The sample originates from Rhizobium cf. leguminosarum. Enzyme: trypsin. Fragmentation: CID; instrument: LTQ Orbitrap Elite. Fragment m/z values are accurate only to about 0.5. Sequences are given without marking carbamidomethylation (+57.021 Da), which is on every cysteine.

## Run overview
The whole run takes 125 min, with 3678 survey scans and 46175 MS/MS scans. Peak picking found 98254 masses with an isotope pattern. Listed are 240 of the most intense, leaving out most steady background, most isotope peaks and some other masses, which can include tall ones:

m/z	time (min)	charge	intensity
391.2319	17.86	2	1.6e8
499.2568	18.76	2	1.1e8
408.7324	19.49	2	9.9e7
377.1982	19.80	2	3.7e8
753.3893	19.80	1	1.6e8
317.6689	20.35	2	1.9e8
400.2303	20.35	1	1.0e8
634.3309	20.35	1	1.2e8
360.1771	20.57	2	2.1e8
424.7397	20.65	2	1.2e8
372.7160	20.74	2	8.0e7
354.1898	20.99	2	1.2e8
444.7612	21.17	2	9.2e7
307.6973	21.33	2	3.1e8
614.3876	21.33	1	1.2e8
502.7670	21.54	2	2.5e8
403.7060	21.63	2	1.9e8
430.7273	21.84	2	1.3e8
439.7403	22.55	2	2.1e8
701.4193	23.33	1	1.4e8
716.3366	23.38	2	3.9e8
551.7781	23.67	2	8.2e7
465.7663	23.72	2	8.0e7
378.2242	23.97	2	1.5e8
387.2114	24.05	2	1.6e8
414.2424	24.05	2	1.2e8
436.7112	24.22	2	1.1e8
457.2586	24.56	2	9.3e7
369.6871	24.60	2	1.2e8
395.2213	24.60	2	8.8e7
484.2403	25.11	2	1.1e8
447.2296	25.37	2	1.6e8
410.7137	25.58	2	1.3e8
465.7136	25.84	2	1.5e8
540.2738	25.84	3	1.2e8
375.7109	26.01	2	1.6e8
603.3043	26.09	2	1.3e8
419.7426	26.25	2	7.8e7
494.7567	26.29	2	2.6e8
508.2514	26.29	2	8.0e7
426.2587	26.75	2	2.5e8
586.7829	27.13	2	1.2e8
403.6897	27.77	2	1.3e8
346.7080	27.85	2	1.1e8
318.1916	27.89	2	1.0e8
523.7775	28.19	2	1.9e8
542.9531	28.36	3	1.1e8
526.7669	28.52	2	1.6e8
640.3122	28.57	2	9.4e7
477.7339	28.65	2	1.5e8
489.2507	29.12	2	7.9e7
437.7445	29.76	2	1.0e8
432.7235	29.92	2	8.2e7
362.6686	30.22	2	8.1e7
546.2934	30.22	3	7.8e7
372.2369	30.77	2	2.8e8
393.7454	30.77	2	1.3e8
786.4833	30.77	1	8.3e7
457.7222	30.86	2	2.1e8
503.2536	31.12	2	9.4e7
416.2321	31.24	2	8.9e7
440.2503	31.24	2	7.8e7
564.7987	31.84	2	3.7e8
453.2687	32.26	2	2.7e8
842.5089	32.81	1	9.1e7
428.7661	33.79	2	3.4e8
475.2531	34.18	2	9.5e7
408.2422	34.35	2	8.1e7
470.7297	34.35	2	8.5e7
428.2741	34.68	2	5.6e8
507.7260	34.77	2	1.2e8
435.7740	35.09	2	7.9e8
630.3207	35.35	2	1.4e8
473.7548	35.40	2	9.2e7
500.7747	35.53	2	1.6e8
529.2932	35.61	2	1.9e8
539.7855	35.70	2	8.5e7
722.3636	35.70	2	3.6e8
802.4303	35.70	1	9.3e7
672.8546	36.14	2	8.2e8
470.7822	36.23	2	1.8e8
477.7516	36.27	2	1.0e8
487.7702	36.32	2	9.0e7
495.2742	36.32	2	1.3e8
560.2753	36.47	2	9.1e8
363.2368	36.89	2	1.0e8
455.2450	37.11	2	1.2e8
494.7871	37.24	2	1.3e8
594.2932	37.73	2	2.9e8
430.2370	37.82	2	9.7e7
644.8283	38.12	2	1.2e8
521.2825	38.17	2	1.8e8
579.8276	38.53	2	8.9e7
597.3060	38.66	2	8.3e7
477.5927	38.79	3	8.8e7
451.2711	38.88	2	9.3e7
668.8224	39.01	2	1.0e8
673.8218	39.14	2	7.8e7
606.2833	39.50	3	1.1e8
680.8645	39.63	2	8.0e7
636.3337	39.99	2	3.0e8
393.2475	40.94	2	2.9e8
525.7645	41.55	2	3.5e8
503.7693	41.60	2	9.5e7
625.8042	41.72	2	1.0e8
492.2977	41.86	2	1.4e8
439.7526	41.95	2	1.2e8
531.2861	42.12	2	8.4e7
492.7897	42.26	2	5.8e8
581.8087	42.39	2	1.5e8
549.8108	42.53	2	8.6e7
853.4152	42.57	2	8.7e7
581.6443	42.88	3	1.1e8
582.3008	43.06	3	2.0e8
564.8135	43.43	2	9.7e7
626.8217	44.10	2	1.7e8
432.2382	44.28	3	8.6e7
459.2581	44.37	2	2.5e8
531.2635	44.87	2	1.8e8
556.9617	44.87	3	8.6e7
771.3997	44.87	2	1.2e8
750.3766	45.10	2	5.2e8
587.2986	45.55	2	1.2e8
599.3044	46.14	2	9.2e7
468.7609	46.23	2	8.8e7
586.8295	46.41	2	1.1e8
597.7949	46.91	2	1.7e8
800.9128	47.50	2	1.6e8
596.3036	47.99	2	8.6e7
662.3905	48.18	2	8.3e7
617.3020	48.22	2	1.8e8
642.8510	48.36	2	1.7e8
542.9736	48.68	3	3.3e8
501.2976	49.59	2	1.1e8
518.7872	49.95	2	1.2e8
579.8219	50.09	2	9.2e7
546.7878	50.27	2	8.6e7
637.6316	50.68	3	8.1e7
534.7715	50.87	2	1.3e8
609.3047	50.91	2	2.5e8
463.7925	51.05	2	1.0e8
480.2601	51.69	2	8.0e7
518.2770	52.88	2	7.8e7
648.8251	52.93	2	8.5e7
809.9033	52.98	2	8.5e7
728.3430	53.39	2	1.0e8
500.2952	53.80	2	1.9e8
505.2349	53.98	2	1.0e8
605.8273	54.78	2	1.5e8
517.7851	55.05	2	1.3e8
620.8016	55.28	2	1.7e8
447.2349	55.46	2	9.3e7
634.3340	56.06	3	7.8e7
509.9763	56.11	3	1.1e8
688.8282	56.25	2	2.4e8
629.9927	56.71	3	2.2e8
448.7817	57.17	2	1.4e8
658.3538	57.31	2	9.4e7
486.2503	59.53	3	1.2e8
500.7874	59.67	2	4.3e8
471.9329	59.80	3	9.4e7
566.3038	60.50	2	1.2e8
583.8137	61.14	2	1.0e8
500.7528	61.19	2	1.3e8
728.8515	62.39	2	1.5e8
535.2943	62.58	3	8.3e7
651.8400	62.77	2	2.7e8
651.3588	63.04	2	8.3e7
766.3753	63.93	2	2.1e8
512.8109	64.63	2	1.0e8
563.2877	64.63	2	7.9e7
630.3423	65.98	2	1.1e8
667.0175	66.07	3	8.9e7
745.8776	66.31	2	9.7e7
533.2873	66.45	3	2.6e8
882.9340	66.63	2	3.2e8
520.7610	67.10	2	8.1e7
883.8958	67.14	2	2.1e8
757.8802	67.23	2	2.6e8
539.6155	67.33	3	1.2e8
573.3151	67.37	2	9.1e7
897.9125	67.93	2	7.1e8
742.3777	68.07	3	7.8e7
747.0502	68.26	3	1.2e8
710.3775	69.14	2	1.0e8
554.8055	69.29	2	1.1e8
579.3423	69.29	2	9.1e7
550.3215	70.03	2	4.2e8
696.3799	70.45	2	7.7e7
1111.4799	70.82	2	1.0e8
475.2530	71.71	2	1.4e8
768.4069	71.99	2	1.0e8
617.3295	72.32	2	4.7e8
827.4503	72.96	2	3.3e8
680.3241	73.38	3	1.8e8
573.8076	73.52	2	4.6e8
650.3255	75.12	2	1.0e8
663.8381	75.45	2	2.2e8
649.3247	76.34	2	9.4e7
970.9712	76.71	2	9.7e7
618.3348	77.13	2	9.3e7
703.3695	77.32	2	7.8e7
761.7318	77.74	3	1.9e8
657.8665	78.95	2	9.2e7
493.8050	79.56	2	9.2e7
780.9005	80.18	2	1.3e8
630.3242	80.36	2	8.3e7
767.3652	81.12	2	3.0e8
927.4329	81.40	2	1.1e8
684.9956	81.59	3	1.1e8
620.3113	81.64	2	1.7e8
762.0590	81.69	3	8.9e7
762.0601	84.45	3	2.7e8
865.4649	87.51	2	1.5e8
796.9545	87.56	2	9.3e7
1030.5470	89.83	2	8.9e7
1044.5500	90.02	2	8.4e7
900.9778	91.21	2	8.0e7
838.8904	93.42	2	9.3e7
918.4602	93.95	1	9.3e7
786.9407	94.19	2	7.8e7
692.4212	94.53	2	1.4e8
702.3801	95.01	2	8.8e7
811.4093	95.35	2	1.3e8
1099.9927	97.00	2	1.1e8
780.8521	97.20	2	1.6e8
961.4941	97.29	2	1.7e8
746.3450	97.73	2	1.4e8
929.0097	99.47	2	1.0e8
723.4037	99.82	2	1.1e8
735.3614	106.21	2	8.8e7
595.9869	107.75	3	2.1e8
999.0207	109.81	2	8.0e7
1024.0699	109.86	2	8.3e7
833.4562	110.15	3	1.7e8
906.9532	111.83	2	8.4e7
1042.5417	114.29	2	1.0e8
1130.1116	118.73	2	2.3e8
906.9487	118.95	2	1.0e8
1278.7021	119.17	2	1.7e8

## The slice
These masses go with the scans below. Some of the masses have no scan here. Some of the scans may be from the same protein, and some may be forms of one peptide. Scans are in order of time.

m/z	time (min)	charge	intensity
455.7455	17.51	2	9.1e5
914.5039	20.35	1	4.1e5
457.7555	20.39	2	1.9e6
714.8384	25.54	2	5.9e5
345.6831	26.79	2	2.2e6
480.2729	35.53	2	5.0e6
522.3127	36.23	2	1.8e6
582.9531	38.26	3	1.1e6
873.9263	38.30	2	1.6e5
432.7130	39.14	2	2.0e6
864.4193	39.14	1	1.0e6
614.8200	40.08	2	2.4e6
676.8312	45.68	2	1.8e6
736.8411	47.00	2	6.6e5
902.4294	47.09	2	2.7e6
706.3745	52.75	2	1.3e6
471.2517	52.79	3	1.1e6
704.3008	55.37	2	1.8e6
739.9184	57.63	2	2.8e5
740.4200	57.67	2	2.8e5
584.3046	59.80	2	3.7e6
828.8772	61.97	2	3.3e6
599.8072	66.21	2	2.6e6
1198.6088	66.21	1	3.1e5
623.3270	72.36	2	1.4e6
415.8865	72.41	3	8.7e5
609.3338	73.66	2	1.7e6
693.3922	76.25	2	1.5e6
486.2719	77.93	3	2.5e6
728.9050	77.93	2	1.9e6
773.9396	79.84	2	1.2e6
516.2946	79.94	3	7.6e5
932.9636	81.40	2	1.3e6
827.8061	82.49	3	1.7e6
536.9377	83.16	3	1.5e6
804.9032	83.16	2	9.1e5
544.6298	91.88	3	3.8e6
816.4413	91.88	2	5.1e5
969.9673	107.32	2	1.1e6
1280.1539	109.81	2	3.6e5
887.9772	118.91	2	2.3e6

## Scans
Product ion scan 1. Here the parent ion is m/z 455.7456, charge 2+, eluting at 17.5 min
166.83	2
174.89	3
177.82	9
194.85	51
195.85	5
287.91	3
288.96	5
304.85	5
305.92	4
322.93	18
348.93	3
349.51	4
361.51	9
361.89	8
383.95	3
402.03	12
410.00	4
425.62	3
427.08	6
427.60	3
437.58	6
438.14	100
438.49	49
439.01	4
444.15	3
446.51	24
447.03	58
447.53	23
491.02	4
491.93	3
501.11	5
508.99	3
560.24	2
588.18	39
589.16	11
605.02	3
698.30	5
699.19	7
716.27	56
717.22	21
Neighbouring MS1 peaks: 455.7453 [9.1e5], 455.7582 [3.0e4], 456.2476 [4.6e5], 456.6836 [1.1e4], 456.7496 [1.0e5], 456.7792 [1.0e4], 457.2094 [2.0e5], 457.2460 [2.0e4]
Assigned peaks: 174.89: y1 +R; 288.96: y2 +N; 402.03: y3 +L; 501.11: y4 +V; 588.18: y5 +S; 716.27: y6 +Q; 427.08: y7²⁺ +H; 194.85: b2 +GH; 322.93: b3 +Q; 410.00: b4 +S; 508.99: b5 +V; 383.95: y3-H2O; 698.30: y6-H2O; 699.19: y6-NH3; 491.02: b5-H2O; 605.02: b6-NH3; 166.83: a2; 447.03: p-H2O²⁺; 589.16: y5+i; 717.22: y6+i
Possible identities:
1. GHQSVLNR (0.99)

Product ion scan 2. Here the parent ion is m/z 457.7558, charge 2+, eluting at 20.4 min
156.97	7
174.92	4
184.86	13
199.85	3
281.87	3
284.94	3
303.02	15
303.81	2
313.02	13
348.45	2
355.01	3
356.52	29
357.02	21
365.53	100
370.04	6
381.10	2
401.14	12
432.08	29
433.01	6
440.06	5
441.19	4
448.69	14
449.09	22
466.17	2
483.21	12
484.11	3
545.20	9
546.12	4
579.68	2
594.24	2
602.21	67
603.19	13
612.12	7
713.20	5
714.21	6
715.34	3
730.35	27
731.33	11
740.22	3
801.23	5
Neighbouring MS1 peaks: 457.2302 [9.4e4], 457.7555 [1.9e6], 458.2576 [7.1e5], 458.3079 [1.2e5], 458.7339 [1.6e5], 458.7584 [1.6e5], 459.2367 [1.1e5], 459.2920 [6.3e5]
Assigned peaks: 174.92: y1 +R; 303.02: y2 +Q; 432.08: y3 +E; 545.20: y4 +I; 602.21: y5 +G; 730.35: y6 +Q; 365.53: y6²⁺; 801.23: y7 +A; 401.14: y7²⁺; 184.86: b2 +LA; 313.02: b3 +Q; 370.04: b4 +G; 483.21: b5 +I; 612.12: b6 +E; 740.22: b7 +Q; 713.20: y6-NH3; 356.52: y6-H2O²⁺; 466.17: b5-NH3; 594.24: b6-H2O; 448.69: p-H2O²⁺; 433.01: y3+i; 484.11: b5+i; 546.12: y4+i; 603.19: y5+i; 731.33: y6+i
Possible identities:
1. LAQGIEQR (0.99)

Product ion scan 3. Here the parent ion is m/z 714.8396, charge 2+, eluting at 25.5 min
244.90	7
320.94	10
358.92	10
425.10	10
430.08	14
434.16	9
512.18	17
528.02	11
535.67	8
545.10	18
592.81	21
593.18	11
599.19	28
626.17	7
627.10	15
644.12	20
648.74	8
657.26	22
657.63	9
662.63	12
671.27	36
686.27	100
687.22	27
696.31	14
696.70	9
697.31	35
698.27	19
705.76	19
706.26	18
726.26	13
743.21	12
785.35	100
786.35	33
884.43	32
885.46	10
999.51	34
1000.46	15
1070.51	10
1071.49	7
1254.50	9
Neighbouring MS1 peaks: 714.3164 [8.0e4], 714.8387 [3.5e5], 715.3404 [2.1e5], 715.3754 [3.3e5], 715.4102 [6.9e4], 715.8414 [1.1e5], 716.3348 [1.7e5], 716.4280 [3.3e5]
Assigned peaks: 425.10: y3 +HIR; 512.18: y4 +S; 599.19: y5 +S; 686.27: y6 +S; 785.35: y7 +V; 884.43: y8 +V; 999.51: y9 +D; 1070.51: y10 +A; 535.67: y10²⁺; 592.81: y11²⁺ +N; 657.26: y12²⁺ +E; 244.90: b2 +DE; 358.92: b3 +N; 430.08: b4 +A; 545.10: b5 +D; 644.12: b6 +V; 743.21: b7 +V; 1254.50: b12; 528.02: b5-NH3; 626.17: b6-H2O; 627.10: b6-NH3; 726.26: b7-NH3; 705.76: p-H2O²⁺; 687.22: y6+i; 786.35: y7+i; 885.46: y8+i; 1000.46: y9+i; 1071.49: y10+i
Possible identities:
1. DENADVVSSSHIR (0.99)

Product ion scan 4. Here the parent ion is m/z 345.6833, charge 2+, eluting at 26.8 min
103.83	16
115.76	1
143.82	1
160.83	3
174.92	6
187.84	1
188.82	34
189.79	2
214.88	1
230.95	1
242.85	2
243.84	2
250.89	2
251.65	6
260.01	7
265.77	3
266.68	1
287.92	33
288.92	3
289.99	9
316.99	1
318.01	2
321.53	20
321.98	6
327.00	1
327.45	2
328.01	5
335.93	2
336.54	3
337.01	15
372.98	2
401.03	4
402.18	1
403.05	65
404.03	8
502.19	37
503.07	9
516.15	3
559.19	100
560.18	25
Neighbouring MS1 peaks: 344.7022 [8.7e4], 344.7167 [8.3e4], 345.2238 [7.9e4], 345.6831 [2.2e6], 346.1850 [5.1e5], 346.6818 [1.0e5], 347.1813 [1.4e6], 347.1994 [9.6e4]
Assigned peaks: no ion series assigned
Possible identities: unidentified

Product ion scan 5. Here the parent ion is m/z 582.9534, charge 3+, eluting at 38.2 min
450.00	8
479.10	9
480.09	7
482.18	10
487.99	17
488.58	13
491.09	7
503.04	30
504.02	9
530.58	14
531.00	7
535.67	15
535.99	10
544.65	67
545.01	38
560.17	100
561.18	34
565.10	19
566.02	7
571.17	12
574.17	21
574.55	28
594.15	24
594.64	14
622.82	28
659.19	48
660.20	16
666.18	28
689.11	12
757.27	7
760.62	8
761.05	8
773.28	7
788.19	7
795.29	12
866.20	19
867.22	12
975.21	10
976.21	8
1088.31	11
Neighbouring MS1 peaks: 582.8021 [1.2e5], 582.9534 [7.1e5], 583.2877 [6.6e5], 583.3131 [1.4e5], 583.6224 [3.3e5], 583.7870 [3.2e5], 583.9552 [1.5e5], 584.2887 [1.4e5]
Assigned peaks: 503.04: y5; 560.17: y6 +G; 659.19: y7 +V; 975.21: b10; 487.99: b10²⁺; 1088.31: b11 +L; 544.65: b11²⁺; 594.15: b12²⁺ +V; 622.82: b13²⁺ +G; 757.27: b16²⁺ +PTA; 479.10: b10-H2O²⁺; 535.67: b11-H2O²⁺; 504.02: y5+i; 561.18: y6+i; 660.20: y7+i; 976.21: b10+i
Possible identities:
1. EVHGSGGYGMLVGPTASK (0.90)

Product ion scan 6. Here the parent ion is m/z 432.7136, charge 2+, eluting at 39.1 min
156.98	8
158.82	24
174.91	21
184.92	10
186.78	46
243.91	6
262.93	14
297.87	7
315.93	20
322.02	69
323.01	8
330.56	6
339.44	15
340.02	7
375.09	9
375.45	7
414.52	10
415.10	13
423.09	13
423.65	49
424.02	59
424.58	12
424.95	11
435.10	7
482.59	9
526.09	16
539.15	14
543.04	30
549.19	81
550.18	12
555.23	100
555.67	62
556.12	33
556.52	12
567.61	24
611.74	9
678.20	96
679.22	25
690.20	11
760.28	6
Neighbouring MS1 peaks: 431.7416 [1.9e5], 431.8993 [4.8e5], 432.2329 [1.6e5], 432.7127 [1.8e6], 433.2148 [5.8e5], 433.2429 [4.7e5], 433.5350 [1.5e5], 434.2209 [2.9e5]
Assigned peaks: 174.91: y1 +R; 322.02: y2 +F; 435.10: y3 +I; 549.19: y4 +N; 678.20: y5 +E; 339.44: y5²⁺; 375.09: y6²⁺ +A; 186.78: b2 +DA; 315.93: b3 +E; 543.04: b5 +NI; 690.20: b6 +F; 156.98: y1-H2O; 330.56: y5-H2O²⁺; 297.87: b3-H2O; 526.09: b5-NH3; 158.82: a2; 424.02: p-H2O²⁺; 550.18: y4+i; 679.22: y5+i
Possible identities:
1. DAENIFR (0.98)

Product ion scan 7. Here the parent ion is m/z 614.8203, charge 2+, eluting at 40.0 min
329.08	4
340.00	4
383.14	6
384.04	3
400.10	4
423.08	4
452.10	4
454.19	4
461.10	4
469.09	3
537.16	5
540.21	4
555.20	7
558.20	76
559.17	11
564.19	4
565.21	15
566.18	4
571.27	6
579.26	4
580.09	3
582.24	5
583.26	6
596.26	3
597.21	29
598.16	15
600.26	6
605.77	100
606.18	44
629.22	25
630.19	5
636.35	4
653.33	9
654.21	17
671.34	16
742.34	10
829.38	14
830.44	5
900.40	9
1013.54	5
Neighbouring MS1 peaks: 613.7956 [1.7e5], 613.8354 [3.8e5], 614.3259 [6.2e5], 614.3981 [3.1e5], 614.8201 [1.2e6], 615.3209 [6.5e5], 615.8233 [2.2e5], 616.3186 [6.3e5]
Assigned peaks: 461.10: y4; 558.20: y5 +P; 629.22: y6 +A; 742.34: y7 +L; 829.38: y8 +S; 900.40: y9 +A; 1013.54: y10 +L; 329.08: b3 +QSL; 400.10: b4 +A; 600.26: b6 +SL; 671.34: b7 +A; 540.21: y5-H2O; 383.14: b4-NH3; 469.09: b5-H2O; 582.24: b6-H2O; 583.26: b6-NH3; 653.33: b7-H2O; 654.21: b7-NH3; 605.77: p-H2O²⁺; 559.17: y5+i; 630.19: y6+i; 830.44: y8+i
Possible identities:
1. QSLASLAPPGCK (0.99)

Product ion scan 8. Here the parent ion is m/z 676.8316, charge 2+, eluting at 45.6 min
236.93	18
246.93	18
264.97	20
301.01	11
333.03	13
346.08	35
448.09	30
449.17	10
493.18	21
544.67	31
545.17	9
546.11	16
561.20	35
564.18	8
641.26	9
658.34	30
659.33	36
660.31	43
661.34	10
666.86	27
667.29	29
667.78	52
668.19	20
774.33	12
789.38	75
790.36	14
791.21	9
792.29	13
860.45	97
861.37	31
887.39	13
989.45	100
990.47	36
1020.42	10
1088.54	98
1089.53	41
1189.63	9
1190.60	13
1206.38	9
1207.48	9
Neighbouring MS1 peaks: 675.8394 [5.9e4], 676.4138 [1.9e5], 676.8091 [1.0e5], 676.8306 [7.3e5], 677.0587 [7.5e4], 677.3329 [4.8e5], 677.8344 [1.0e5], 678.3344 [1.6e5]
Assigned peaks: 333.03: y3 +GEK; 448.09: y4 +D; 561.20: y5 +I; 660.31: y6 +V; 789.38: y7 +E; 860.45: y8 +A; 989.45: y9 +E; 1088.54: y10 +V; 544.67: y10²⁺; 1189.63: y11 +T; 264.97: b2 +YT; 493.18: b4 +VE; 564.18: b5 +A; 792.29: b7 +EV; 1020.42: b9 +ID; 1206.38: b11 +GE; 246.93: b2-H2O; 346.08: b3-H2O; 546.11: b5-H2O; 774.33: b7-H2O; 887.39: b8-H2O; 667.78: p-H2O²⁺; 449.17: y4+i; 661.34: y6+i; 790.36: y7+i; 861.37: y8+i; 990.47: y9+i; 1089.53: y10+i
Possible identities:
1. YTVEAEVIDGEK (0.99)

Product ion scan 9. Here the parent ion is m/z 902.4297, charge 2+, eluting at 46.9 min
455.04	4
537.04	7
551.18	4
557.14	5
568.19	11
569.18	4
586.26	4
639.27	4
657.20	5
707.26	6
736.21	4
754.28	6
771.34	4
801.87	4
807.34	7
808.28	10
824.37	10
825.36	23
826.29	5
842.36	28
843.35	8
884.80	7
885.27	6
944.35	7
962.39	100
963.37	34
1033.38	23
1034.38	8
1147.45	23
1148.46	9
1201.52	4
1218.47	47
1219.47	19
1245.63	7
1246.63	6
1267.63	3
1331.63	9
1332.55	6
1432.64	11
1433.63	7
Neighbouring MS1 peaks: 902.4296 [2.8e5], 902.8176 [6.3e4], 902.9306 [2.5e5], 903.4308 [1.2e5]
Assigned peaks: 537.04: y4; 707.26: y6 +GI; 808.28: y7 +T; 962.39: y9 +PG; 1033.38: y10 +A; 1147.45: y11 +N; 1218.47: y12 +A; 1331.63: y13 +I; 1432.64: y14 +T; 586.26: b6; 657.20: b7 +A; 771.34: b8 +N; 842.36: b9 +A; 1267.63: b14; 944.35: y9-H2O; 1201.52: y12-NH3; 455.04: b5-H2O; 568.19: b6-H2O; 639.27: b7-H2O; 754.28: b8-NH3; 824.37: b9-H2O; 825.36: b9-NH3; 826.29: b9-NH3+i; 843.35: b9+i; 963.37: y9+i; 1034.38: y10+i; 1148.46: y11+i; 1219.47: y12+i; 1332.55: y13+i; 1433.63: y14+i
Possible identities:
1. SGNITIANAPGTGICDDK (0.99)

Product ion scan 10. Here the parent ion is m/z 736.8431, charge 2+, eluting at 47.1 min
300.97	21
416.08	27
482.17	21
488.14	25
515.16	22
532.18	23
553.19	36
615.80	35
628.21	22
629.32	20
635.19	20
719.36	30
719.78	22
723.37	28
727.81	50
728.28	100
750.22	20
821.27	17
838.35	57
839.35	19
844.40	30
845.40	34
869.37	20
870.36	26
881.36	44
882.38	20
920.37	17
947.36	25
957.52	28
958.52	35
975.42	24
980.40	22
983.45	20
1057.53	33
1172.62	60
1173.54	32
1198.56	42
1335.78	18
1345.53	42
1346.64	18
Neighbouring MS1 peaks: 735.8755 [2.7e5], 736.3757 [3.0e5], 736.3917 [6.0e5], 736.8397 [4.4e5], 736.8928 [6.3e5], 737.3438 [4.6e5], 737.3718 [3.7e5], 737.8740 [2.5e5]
Assigned peaks: 482.17: y4; 553.19: y5 +A; 723.37: y7 +AV; 838.35: y8 +D; 975.42: y9 +H; 488.14: y9²⁺; 635.19: b6; 750.22: b7 +D; 821.27: b8 +A; 920.37: b9 +V; 728.28: p-H2O²⁺; 839.35: y8+i
Possible identities:
1. [-17.0265]-QDGTLHDAVASYGR (0.90)

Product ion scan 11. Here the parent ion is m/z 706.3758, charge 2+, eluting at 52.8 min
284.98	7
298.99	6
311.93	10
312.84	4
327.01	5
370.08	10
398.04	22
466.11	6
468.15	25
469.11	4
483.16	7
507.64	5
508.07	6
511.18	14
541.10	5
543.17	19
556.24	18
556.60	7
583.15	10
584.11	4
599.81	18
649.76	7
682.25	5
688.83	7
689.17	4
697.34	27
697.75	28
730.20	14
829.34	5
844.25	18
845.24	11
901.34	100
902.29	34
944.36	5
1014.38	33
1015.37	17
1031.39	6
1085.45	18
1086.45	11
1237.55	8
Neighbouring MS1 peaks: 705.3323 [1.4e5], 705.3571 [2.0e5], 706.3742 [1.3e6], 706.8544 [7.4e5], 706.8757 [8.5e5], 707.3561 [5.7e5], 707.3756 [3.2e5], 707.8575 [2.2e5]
Assigned peaks: 311.93: y2 +HR; 468.15: y4 +GV; 583.15: y5 +D; 730.20: y6 +F; 844.25: y7 +N; 901.34: y8 +G; 1014.38: y9 +I; 507.64: y9²⁺; 1085.45: y10 +A; 543.17: y10²⁺; 599.81: y11²⁺ +I; 649.76: y12²⁺ +V; 327.01: b4; 398.04: b5 +A; 511.18: b6 +I; 682.25: b8 +GN; 829.34: b9 +F; 944.36: b10 +D; 1237.55: b13 +GVH; 298.99: a4; 370.08: a5; 483.16: a6; 697.34: p-H2O²⁺; 469.11: y4+i; 584.11: y5+i; 845.24: y7+i; 902.29: y8+i; 1015.37: y9+i; 1086.45: y10+i
Possible identities:
1. GGVIAIGNFDGVHR (0.99)

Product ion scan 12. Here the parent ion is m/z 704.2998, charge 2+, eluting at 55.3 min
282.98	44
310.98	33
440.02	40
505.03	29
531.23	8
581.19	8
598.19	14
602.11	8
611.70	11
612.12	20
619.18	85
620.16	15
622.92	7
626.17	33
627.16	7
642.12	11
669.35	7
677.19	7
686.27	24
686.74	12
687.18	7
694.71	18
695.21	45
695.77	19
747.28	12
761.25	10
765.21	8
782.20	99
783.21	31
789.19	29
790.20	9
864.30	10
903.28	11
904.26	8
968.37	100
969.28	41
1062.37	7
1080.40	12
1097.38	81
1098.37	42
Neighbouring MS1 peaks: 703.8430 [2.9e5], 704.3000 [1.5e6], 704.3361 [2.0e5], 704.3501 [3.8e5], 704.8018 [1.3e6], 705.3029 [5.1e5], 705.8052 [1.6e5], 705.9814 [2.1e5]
Assigned peaks: 505.03: y4; 619.18: y5 +N; 782.20: y6 +Y; 968.37: y7 +W; 1097.38: y8 +E; 622.92: y9²⁺ +F; 310.98: b2 +YF; 440.02: b3 +E; 626.17: b4 +W; 789.19: b5 +Y; 903.28: b6 +N; 602.11: y5-NH3; 765.21: y6-NH3; 1080.40: y8-NH3; 282.98: a2; 598.19: a4; 761.25: a5; 695.21: p-H2O²⁺; 620.16: y5+i; 627.16: b4+i; 783.21: y6+i; 790.20: b5+i; 904.26: b6+i; 969.28: y7+i; 1098.37: y8+i
Possible identities:
1. YFEWYNSQDR (0.99)

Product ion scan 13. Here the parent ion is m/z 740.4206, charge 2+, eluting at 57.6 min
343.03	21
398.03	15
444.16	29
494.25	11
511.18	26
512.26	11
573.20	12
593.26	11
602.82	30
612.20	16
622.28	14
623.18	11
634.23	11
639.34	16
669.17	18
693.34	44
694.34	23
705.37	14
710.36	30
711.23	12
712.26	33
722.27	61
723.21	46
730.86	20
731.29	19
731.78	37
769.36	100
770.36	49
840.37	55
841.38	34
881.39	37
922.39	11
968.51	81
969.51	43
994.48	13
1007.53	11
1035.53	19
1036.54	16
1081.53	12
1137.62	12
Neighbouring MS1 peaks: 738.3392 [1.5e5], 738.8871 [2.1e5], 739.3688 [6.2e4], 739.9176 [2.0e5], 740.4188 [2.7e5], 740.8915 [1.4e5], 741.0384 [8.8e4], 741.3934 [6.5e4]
Assigned peaks: 343.03: y3 +PAR; 444.16: y4 +T; 769.36: y7 +PDI; 840.37: y8 +A; 968.51: y9 +Q; 1081.53: y10 +I; 511.18: b5; 639.34: b6 +Q; 710.36: b7 +A; 922.39: b9 +PD; 1035.53: b10 +I; 494.25: b5-NH3; 622.28: b6-NH3; 693.34: b7-NH3; 1007.53: a10; 730.86: p-H2O²⁺; 731.78: p-NH3²⁺; 512.26: b5+i; 694.34: b7-NH3+i; 711.23: b7+i; 770.36: y7+i; 841.38: y8+i; 969.51: y9+i
Possible identities:
1. IVANIQAPDITPAR as its M+1 isotope (0.99)

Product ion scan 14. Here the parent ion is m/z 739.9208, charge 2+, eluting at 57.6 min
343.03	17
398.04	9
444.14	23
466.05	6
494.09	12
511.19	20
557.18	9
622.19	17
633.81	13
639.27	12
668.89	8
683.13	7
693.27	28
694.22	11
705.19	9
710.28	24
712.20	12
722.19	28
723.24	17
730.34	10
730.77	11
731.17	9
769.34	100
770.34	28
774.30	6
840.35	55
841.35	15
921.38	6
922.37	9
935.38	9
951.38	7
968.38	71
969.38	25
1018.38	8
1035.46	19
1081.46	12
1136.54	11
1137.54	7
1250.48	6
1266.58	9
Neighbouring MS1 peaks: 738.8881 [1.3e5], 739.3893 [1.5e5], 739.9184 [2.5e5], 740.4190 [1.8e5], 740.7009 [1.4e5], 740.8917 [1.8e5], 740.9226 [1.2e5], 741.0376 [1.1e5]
Assigned peaks: 343.03: y3 +PAR; 444.14: y4 +T; 557.18: y5 +I; 769.34: y7 +PD; 840.35: y8 +A; 968.38: y9 +Q; 1081.46: y10 +I; 1266.58: y12 +AN; 633.81: y12²⁺; 683.13: y13²⁺ +V; 398.04: b4; 511.19: b5 +I; 639.27: b6 +Q; 710.28: b7 +A; 922.37: b9 +PD; 1035.46: b10 +I; 1136.54: b11 +T; 951.38: y9-NH3; 494.09: b5-NH3; 622.19: b6-NH3; 693.27: b7-NH3; 1018.38: b10-NH3; 730.77: p-H2O²⁺; 694.22: b7-NH3+i; 770.34: y7+i; 841.35: y8+i; 969.38: y9+i; 1137.54: b11+i
Possible identities:
1. IVANIQAPDITPAR (0.99)

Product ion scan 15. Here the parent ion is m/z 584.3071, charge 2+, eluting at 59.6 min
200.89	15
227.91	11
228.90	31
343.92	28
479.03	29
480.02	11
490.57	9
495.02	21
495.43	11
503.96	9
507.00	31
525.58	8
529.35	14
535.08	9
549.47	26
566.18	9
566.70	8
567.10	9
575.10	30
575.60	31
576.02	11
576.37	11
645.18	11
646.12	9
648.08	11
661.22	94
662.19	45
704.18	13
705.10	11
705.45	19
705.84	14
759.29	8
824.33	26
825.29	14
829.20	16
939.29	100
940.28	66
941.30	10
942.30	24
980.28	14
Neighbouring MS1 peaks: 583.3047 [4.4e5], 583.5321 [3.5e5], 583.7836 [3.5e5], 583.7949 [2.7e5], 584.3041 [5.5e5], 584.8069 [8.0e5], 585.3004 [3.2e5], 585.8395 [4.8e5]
Assigned peaks: 661.22: y5; 824.33: y6 +Y; 939.29: y7 +D; 228.90: b2 +VE; 343.92: b3 +D; 507.00: b4 +Y; 525.58: y8-H2O²⁺; 200.89: a2; 479.03: a4; 575.60: p-H2O²⁺; 662.19: y5+i; 825.29: y6+i; 940.28: y7+i
Possible identities:
1. VEDYPYLLR (0.90)

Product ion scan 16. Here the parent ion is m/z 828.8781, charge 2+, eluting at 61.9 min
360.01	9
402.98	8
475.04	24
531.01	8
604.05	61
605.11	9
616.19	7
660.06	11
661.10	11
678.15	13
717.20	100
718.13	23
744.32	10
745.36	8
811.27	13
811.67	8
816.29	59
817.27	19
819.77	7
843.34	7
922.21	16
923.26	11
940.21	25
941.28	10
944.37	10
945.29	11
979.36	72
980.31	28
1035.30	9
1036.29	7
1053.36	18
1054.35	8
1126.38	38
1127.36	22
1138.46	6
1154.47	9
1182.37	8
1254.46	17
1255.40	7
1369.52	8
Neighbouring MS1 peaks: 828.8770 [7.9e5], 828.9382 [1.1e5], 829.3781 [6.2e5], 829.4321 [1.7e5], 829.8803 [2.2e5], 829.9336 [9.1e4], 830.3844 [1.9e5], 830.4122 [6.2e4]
Assigned peaks: 360.01: y3 +NAR; 475.04: y4 +D; 604.05: y5 +E; 717.20: y6 +L; 816.29: y7 +V; 979.36: y8 +Y; 1126.38: y9 +F; 1254.46: y10 +Q; 1369.52: y11 +D; 402.98: b4; 531.01: b5 +Q; 678.15: b6 +F; 940.21: b8 +YV; 1053.36: b9 +L; 1182.37: b10 +E; 660.06: b6-H2O; 922.21: b8-H2O; 1035.30: b9-H2O; 819.77: p-H2O²⁺; 605.11: y5+i; 718.13: y6+i; 817.27: y7+i; 941.28: b8+i; 980.31: y8+i; 1054.35: b9+i; 1127.36: y9+i; 1255.40: y10+i
Possible identities:
1. TGEDQFYVLEDNAR (0.99)

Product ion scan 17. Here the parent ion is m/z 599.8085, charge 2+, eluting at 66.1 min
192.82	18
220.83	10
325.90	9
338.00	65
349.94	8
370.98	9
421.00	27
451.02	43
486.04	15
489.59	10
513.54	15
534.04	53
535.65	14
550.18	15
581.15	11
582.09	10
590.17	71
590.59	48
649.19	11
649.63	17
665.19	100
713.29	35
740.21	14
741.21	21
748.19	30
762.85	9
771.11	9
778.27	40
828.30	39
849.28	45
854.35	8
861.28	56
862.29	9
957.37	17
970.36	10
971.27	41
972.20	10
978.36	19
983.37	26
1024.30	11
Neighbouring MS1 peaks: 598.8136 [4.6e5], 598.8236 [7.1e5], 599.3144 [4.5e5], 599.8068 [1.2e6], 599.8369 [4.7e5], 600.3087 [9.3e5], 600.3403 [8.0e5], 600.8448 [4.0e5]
Assigned peaks: 338.00: y2 +YR; 451.02: y3 +L; 550.18: y4 +V; 665.19: y5 +D; 778.27: y6 +I; 849.28: y7 +A; 978.36: y8 +E; 489.59: y8²⁺; 220.83: b2 +GY; 349.94: b3 +E; 421.00: b4 +A; 534.04: b5 +I; 649.19: b6 +D; 748.19: b7 +V; 861.28: b8 +L; 1024.30: b9 +Y; 192.82: a2; 590.59: p-H2O²⁺; 862.29: b8+i
Possible identities:
1. GYEAIDVLYR (0.99)

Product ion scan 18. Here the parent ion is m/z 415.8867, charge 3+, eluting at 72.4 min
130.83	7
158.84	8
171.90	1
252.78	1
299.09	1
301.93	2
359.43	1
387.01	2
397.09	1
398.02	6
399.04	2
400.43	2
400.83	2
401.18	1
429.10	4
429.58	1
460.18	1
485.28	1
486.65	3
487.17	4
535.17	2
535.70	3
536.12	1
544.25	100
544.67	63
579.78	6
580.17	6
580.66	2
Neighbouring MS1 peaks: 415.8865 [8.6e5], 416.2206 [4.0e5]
Assigned peaks: 429.10: y7²⁺; 486.65: y8²⁺ +D; 544.25: y9²⁺ +D; 579.78: y10²⁺ +A; 158.84: b2 +SA; 535.17: y9-H2O²⁺
Possible identities:
1. SADDFIHSILK (0.99)

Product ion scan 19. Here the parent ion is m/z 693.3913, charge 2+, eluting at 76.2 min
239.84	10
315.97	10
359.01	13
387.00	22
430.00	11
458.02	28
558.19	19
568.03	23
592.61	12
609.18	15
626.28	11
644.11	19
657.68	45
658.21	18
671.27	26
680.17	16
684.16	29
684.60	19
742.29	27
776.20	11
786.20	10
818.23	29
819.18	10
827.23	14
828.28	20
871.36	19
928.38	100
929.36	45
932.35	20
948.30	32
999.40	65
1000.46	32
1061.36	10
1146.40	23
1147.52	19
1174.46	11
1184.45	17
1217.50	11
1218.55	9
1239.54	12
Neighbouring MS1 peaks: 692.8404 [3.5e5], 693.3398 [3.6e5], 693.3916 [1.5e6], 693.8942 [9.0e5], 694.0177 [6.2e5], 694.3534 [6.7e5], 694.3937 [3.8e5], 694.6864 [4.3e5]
Assigned peaks: 558.19: y5; 671.27: y6 +I; 742.29: y7 +A; 871.36: y8 +E; 928.38: y9 +G; 999.40: y10 +A; 1146.40: y11 +F; 1217.50: y12 +A; 609.18: y12²⁺; 657.68: y13²⁺ +P; 239.84: b3 +APA; 387.00: b4 +F; 458.02: b5 +A; 644.11: b7 +GE; 828.28: b9 +AI; 1239.54: b13; 359.01: a4; 430.00: a5; 684.16: p-H2O²⁺; 929.36: y9+i; 1000.46: y10+i; 1147.52: y11+i; 1218.55: y12+i
Possible identities:
1. APAFAGEAINIALK (0.50)
2. APAFAGEALNIALK (0.50)

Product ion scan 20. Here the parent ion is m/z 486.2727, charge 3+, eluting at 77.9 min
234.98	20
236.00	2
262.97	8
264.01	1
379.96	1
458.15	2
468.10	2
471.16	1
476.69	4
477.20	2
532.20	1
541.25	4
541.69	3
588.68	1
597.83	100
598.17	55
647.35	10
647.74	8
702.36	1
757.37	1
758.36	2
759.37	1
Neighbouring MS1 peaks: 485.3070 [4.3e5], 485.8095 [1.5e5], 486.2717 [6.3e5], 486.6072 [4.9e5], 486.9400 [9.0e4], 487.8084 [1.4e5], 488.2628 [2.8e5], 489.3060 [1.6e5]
Assigned peaks: 476.69: y8²⁺; 541.25: y9²⁺ +E; 597.83: y10²⁺ +L; 647.35: y11²⁺ +V; 262.97: b2 +YV; 234.98: a2
Possible identities:
1. YVLEHLEDLVVK (0.99)

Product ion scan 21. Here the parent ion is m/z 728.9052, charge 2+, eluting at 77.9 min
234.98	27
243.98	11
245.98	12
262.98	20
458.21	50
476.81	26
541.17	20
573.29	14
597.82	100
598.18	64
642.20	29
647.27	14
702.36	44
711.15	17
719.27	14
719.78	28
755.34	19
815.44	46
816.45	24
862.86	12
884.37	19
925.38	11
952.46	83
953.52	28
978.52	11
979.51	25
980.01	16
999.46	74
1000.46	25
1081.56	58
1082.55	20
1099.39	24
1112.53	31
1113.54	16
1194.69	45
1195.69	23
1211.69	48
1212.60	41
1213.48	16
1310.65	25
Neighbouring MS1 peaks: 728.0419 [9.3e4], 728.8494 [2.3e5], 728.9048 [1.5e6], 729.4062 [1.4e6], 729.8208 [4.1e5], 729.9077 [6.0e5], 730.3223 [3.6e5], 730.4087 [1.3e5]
Same neutral mass as scan 20, at another charge and at about the same time. Shared peaks include scan 20's b2, y8²⁺, y9²⁺ and y10²⁺.
Assigned peaks: 458.21: y4; 573.29: y5 +D; 702.36: y6 +E; 815.44: y7 +L; 952.46: y8 +H; 476.81: y8²⁺; 1081.56: y9 +E; 541.17: y9²⁺; 1194.69: y10 +L; 597.82: y10²⁺; 262.98: b2 +YV; 642.20: b5 +LEH; 755.34: b6 +L; 884.37: b7 +E; 999.46: b8 +D; 1112.53: b9 +L; 1211.69: b10 +V; 1310.65: b11 +V; 234.98: a2; 719.78: p-H2O²⁺; 816.45: y7+i; 953.52: y8+i; 1000.46: b8+i; 1082.55: y9+i; 1113.54: b9+i; 1195.69: y10+i; 1212.60: b10+i
Possible identities:
1. YVLEHLEDLVVK (0.99)

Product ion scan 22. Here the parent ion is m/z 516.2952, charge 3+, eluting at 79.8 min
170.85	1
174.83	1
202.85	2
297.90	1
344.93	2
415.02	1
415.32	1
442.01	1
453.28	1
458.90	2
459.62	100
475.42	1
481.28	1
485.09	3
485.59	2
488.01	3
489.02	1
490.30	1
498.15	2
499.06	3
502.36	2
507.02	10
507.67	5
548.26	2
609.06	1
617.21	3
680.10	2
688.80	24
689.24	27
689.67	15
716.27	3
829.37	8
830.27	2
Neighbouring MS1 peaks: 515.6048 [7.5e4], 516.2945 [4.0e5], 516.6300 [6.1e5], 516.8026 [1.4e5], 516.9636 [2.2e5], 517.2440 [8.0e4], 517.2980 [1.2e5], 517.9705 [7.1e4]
Assigned peaks: 499.06: y8²⁺; 689.24: y12²⁺; 459.62: y12³⁺; 617.21: y5-H2O
Possible identities:
1. GIPALVLTFEPHPR (0.90)

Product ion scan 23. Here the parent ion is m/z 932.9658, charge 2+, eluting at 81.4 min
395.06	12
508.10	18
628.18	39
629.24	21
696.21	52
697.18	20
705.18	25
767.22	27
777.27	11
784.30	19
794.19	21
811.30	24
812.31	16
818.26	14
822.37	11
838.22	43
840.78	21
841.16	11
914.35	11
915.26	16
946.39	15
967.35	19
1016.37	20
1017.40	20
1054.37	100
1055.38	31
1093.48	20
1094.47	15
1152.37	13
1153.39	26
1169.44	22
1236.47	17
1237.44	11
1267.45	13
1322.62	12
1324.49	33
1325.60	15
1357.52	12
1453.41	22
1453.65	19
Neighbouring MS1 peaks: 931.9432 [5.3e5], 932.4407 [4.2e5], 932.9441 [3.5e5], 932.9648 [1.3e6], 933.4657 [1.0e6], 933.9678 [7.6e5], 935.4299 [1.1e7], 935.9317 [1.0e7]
Assigned peaks: 508.10: y4; 696.21: y6 +GM; 767.22: y7 +A; 838.22: y8 +A; 967.35: y9 +E; 1054.37: y10 +S; 1153.39: y11 +V; 1267.45: y12 +N; 1324.49: y13 +G; 1453.41: y14 +E; 784.30: y15²⁺ +N; 840.78: y16²⁺ +L; 811.30: b8; 1169.44: b12; 1357.52: b14 +GM; 794.19: b8-NH3; 1152.37: b12-NH3; 395.06: y3 or b4-NH3; 697.18: y6+i; 812.31: b8+i; 1055.38: y10+i; 1325.60: y13+i
Possible identities:
1. ALLNEGNVSEAAGMLGYR (0.99)

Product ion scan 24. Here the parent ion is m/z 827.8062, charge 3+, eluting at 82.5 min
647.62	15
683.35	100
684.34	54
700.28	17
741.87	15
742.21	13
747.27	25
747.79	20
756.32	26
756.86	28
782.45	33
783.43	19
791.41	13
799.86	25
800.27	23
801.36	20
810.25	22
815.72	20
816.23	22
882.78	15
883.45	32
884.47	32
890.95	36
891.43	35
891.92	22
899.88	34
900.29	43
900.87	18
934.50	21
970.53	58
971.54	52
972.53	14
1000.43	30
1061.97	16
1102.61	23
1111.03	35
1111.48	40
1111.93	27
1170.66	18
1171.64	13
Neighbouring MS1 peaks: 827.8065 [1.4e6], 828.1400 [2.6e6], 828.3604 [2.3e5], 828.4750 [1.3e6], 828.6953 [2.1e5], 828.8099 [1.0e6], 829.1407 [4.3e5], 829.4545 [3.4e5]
Assigned peaks: 683.35: y6; 782.45: y7 +V; 883.45: y8 +T; 970.53: y9 +S; 1170.66: y11 +SL; 741.87: y14²⁺ +PTL; 1000.43: b9; 700.28: b13²⁺; 756.86: b14²⁺ +L; 799.86: b15²⁺ +S; 900.29: b17²⁺ +TV; 1061.97: b20²⁺ +PIL; 1111.48: b21²⁺ +V; 890.95: b17-H2O²⁺; 684.34: y6+i; 783.43: y7+i; 1171.64: y11+i
Possible identities:
1. AKPNNYIAQPTLSLSTVPILVNK (0.90)

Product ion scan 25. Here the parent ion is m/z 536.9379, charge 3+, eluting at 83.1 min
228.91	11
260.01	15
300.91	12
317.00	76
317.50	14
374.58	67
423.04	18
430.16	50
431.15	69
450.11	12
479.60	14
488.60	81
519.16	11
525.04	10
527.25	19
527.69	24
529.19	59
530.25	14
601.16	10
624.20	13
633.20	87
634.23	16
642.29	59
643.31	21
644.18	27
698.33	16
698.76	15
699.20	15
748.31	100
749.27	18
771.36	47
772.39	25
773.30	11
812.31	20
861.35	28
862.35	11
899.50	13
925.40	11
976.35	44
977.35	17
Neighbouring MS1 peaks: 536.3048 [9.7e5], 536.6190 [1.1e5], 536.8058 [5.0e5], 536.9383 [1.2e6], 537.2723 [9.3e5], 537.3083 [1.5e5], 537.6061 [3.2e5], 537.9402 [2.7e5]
Assigned peaks: 633.20: y5; 748.31: y6 +D; 601.16: b5; 976.35: b8 +FLD; 488.60: b8²⁺; 644.18: b11²⁺ +PLT; 479.60: b8-H2O²⁺; 374.58: y6²⁺ or b6²⁺; 431.15: y7²⁺ or b7²⁺; 861.35: y7 or b7; 634.23: y5+i; 749.27: y6+i; 977.35: b8+i
Possible identities:
1. RVDDDFLDPLTFR (0.99)

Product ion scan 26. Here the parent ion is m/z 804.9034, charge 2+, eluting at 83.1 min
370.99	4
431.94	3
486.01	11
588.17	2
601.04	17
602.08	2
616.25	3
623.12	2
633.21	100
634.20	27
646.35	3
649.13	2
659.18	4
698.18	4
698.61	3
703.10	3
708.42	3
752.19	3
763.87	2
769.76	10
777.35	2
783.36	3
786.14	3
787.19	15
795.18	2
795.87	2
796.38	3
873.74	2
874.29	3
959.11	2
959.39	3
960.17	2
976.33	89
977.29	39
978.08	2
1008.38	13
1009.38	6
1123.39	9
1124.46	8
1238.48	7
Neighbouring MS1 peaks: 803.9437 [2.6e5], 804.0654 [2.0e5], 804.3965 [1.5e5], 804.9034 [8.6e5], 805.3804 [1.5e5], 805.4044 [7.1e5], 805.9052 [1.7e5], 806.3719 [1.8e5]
Same neutral mass as scan 25, in a different charge state and at about the same time. The peaks in common include that scan's b5, b8 and y5.
Assigned peaks: 633.21: y5; 1008.38: y8 +FLD; 1123.39: y9 +D; 1238.48: y10 +D; 370.99: b3 +RVD; 486.01: b4 +D; 601.04: b5 +D; 976.33: b8 +FLD; 616.25: y5-NH3; 959.39: b8-NH3; 795.87: p-H2O²⁺; 602.08: b5+i; 634.20: y5+i; 977.29: b8+i; 1009.38: y8+i
Possible identities:
1. RVDDDFLDPLTFR (0.90)

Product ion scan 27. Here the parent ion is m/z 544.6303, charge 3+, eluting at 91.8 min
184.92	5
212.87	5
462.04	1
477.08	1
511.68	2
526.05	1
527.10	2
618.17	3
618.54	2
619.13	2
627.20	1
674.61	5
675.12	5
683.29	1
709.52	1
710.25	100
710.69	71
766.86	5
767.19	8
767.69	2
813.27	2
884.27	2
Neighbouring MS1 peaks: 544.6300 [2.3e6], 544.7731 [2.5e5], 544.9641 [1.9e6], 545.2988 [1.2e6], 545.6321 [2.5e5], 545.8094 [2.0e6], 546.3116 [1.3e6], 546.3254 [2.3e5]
Assigned peaks: 618.17: y10²⁺; 710.25: y12²⁺ +AL; 767.19: y13²⁺ +I; 511.68: y13³⁺; 212.87: b2 +VI; 184.92: a2
Possible identities:
1. VIALNAFLDDIYHK (0.99)

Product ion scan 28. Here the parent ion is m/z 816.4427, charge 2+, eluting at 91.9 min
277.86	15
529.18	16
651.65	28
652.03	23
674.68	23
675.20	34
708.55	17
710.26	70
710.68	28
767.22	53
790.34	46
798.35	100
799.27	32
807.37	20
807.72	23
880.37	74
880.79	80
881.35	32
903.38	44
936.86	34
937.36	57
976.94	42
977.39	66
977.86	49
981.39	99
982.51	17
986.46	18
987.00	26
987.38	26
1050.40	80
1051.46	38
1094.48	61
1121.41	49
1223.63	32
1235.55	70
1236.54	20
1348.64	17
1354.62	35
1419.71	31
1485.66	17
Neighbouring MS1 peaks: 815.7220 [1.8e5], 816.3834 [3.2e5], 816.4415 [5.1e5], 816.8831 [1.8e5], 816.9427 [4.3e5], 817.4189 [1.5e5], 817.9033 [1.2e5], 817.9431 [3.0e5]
Assigned peaks: 675.20: y5; 790.34: y6 +D; 903.38: y7 +L; 1050.40: y8 +F; 1121.41: y9 +A; 1235.55: y10 +N; 674.68: y11²⁺ +L; 1419.71: y12 +A; 710.26: y12²⁺; 767.22: y13²⁺ +I; 1485.66: b13; 1348.64: y11 or b12; 807.37: p-H2O²⁺; 1051.46: y8+i; 1236.54: y10+i
Possible identities:
1. VIALNAFLDDIYHK (0.99)

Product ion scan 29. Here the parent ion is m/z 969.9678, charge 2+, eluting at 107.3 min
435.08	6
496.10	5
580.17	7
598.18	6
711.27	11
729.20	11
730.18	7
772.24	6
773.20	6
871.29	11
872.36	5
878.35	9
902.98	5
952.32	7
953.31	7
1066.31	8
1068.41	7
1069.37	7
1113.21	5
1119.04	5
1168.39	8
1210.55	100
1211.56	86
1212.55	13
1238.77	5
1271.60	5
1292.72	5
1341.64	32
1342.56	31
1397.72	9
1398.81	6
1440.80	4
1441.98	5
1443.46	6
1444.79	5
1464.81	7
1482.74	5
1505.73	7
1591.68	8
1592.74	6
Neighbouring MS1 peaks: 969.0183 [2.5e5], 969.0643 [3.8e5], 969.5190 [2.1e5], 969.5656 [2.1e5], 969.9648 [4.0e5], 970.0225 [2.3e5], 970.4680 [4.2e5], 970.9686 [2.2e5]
Assigned peaks: 496.10: y4; 772.24: y6 +EF; 871.29: y7 +V; 1210.55: y10 +PEI; 1341.64: y11 +M; 1591.68: y13 +SY; 878.35: y14²⁺ +Y; 435.08: b4; 598.18: b5 +Y; 729.20: b6 +M; 1068.41: b9 +PEI; 1443.46: b12 +VEF; 580.17: b5-H2O; 711.27: b6-H2O; 872.36: y7+i; 1211.56: y10+i; 1342.56: y11+i; 1592.74: y13+i
Possible identities:
1. AIYSYMPEIVEFYTGR (0.99)

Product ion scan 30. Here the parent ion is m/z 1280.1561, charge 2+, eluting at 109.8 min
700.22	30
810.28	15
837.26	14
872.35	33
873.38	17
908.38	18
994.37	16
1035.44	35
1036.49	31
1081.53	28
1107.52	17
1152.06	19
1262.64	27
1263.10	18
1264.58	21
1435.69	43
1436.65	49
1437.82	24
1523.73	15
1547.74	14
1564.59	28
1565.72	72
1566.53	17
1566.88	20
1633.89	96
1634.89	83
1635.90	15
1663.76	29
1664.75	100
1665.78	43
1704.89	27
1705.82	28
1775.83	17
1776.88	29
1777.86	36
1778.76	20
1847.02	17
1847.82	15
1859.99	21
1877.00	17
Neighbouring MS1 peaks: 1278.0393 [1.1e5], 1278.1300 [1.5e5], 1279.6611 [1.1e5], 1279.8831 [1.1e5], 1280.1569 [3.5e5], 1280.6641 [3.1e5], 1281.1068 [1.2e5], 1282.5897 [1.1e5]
Assigned peaks: 810.28: y7; 1081.53: y10 +SAL; 1633.89: y16; 1704.89: y17 +A; 1775.83: y18 +A; 1847.02: y19 +A; 1152.06: y24²⁺; 1565.72: b17; 837.26: b9-H2O; 908.38: b10-H2O; 1547.74: b17-H2O; 1566.53: b17+i; 1634.89: y16+i; 1705.82: y17+i; 1847.82: y19+i
Possible identities:
1. QELGEGVAAAPVADAVSALTNLGYSR (0.90)

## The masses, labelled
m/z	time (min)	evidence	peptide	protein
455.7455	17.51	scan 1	GHQSVLNR	Riboflavin biosynthesis protein (A0A7Y2W8M3)
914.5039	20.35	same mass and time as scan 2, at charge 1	LAQGIEQR	Circularly permuted type 2 ATP-grasp protein (A0A7K3VEZ1)
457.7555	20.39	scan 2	LAQGIEQR	Circularly permuted type 2 ATP-grasp protein (A0A7K3VEZ1)
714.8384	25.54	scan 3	DENADVVSSSHIR	Riboflavin biosynthesis protein (A0A7Y2W8M3)
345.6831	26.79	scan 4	unassigned	-
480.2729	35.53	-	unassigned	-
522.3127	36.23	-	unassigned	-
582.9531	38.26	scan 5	EVHGSGGYGMLVGPTASK	Circularly permuted type 2 ATP-grasp protein (A0A7K3VEZ1)
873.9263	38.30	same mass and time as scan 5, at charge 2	EVHGSGGYGMLVGPTASK	Circularly permuted type 2 ATP-grasp protein (A0A7K3VEZ1)
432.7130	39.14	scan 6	DAENIFR	Circularly permuted type 2 ATP-grasp protein (A0A7K3VEZ1)
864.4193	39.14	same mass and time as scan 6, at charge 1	DAENIFR	Circularly permuted type 2 ATP-grasp protein (A0A7K3VEZ1)
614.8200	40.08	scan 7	QSLASLAPPGCK	Circularly permuted type 2 ATP-grasp protein (A0A7K3VEZ1)
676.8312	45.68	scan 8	YTVEAEVIDGEK	Riboflavin biosynthesis protein (A0A7Y2W8M3)
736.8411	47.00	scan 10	[-17.0265]-QDGTLHDAVASYGR	Riboflavin biosynthesis protein (A0A7Y2W8M3)
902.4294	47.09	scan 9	SGNITIANAPGTGICDDK	Circularly permuted type 2 ATP-grasp protein (A0A7K3VEZ1)
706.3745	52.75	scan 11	GGVIAIGNFDGVHR	Riboflavin biosynthesis protein (A0A7Y2W8M3)
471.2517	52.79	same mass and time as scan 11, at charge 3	GGVIAIGNFDGVHR	Riboflavin biosynthesis protein (A0A7Y2W8M3)
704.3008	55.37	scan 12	YFEWYNSQDR	Circularly permuted type 2 ATP-grasp protein (A0A7K3VEZ1)
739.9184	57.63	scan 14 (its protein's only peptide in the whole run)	IVANIQAPDITPAR	Glyoxalase superfamily protein PhnB (A0AAX2QL60) (rests on one peptide)
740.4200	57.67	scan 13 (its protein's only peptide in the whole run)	IVANIQAPDITPAR as its M+1 isotope	Glyoxalase superfamily protein PhnB (A0AAX2QL60) (rests on one peptide)
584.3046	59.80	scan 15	VEDYPYLLR	Circularly permuted type 2 ATP-grasp protein (A0A7K3VEZ1)
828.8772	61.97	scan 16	TGEDQFYVLEDNAR	Circularly permuted type 2 ATP-grasp protein (A0A7K3VEZ1)
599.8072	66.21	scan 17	GYEAIDVLYR	Circularly permuted type 2 ATP-grasp protein (A0A7K3VEZ1)
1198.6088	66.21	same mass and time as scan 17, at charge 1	GYEAIDVLYR	Circularly permuted type 2 ATP-grasp protein (A0A7K3VEZ1)
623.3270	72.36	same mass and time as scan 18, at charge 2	SADDFIHSILK	Riboflavin biosynthesis protein (A0A7Y2W8M3)
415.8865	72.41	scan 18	SADDFIHSILK	Riboflavin biosynthesis protein (A0A7Y2W8M3)
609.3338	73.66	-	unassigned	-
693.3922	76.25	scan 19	APAFAGEAINIALK (I or L uncertain)	ruvA
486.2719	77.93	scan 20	YVLEHLEDLVVK	Circularly permuted type 2 ATP-grasp protein (A0A7K3VEZ1)
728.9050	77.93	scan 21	YVLEHLEDLVVK	Circularly permuted type 2 ATP-grasp protein (A0A7K3VEZ1)
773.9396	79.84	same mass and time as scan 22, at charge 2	GIPALVLTFEPHPR	Riboflavin biosynthesis protein (A0A7Y2W8M3)
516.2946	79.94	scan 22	GIPALVLTFEPHPR	Riboflavin biosynthesis protein (A0A7Y2W8M3)
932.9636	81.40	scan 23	ALLNEGNVSEAAGMLGYR	Riboflavin biosynthesis protein (A0A7Y2W8M3)
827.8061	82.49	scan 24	AKPNNYIAQPTLSLSTVPILVNK	Circularly permuted type 2 ATP-grasp protein (A0A7K3VEZ1)
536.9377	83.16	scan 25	RVDDDFLDPLTFR	Circularly permuted type 2 ATP-grasp protein (A0A7K3VEZ1)
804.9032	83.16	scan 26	RVDDDFLDPLTFR	Circularly permuted type 2 ATP-grasp protein (A0A7K3VEZ1)
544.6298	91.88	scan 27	VIALNAFLDDIYHK	Circularly permuted type 2 ATP-grasp protein (A0A7K3VEZ1)
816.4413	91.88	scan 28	VIALNAFLDDIYHK	Circularly permuted type 2 ATP-grasp protein (A0A7K3VEZ1)
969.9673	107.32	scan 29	AIYSYMPEIVEFYTGR	Circularly permuted type 2 ATP-grasp protein (A0A7K3VEZ1)
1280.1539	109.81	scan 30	QELGEGVAAAPVADAVSALTNLGYSR	ruvA
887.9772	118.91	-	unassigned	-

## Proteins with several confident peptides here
- Scans 1, 3, 8, 10, 11, 18, 22 and 23: 8 peptides of Riboflavin biosynthesis protein (HLI17_30325, A0A7Y2W8M3, Rhizobium laguerreae). These scans cover residues 19-40, 49-62, 105-115, 161-203 and 235-248 of its 327 residues.
- Scans 2, 5, 6, 7, 9, 12, 15, 16, 17, 20, 21, 24, 25, 26, 27, 28 and 29: 14 peptides of Circularly permuted type 2 ATP-grasp protein (GR257_12835, A0A7K3VEZ1, Rhizobium leguminosarum). These scans cover residues 20-29, 38-44, 80-101, 146-159, 190-210, 261-283, 299-332, 352-381 and 393-415 of its 469 residues.
- Scans 19 and 30: 2 peptides of Holliday junction branch migration complex subunit RuvA (ruvA, B5ZP79, Rhizobium leguminosarum). These scans cover residues 132-171 of its 204 residues.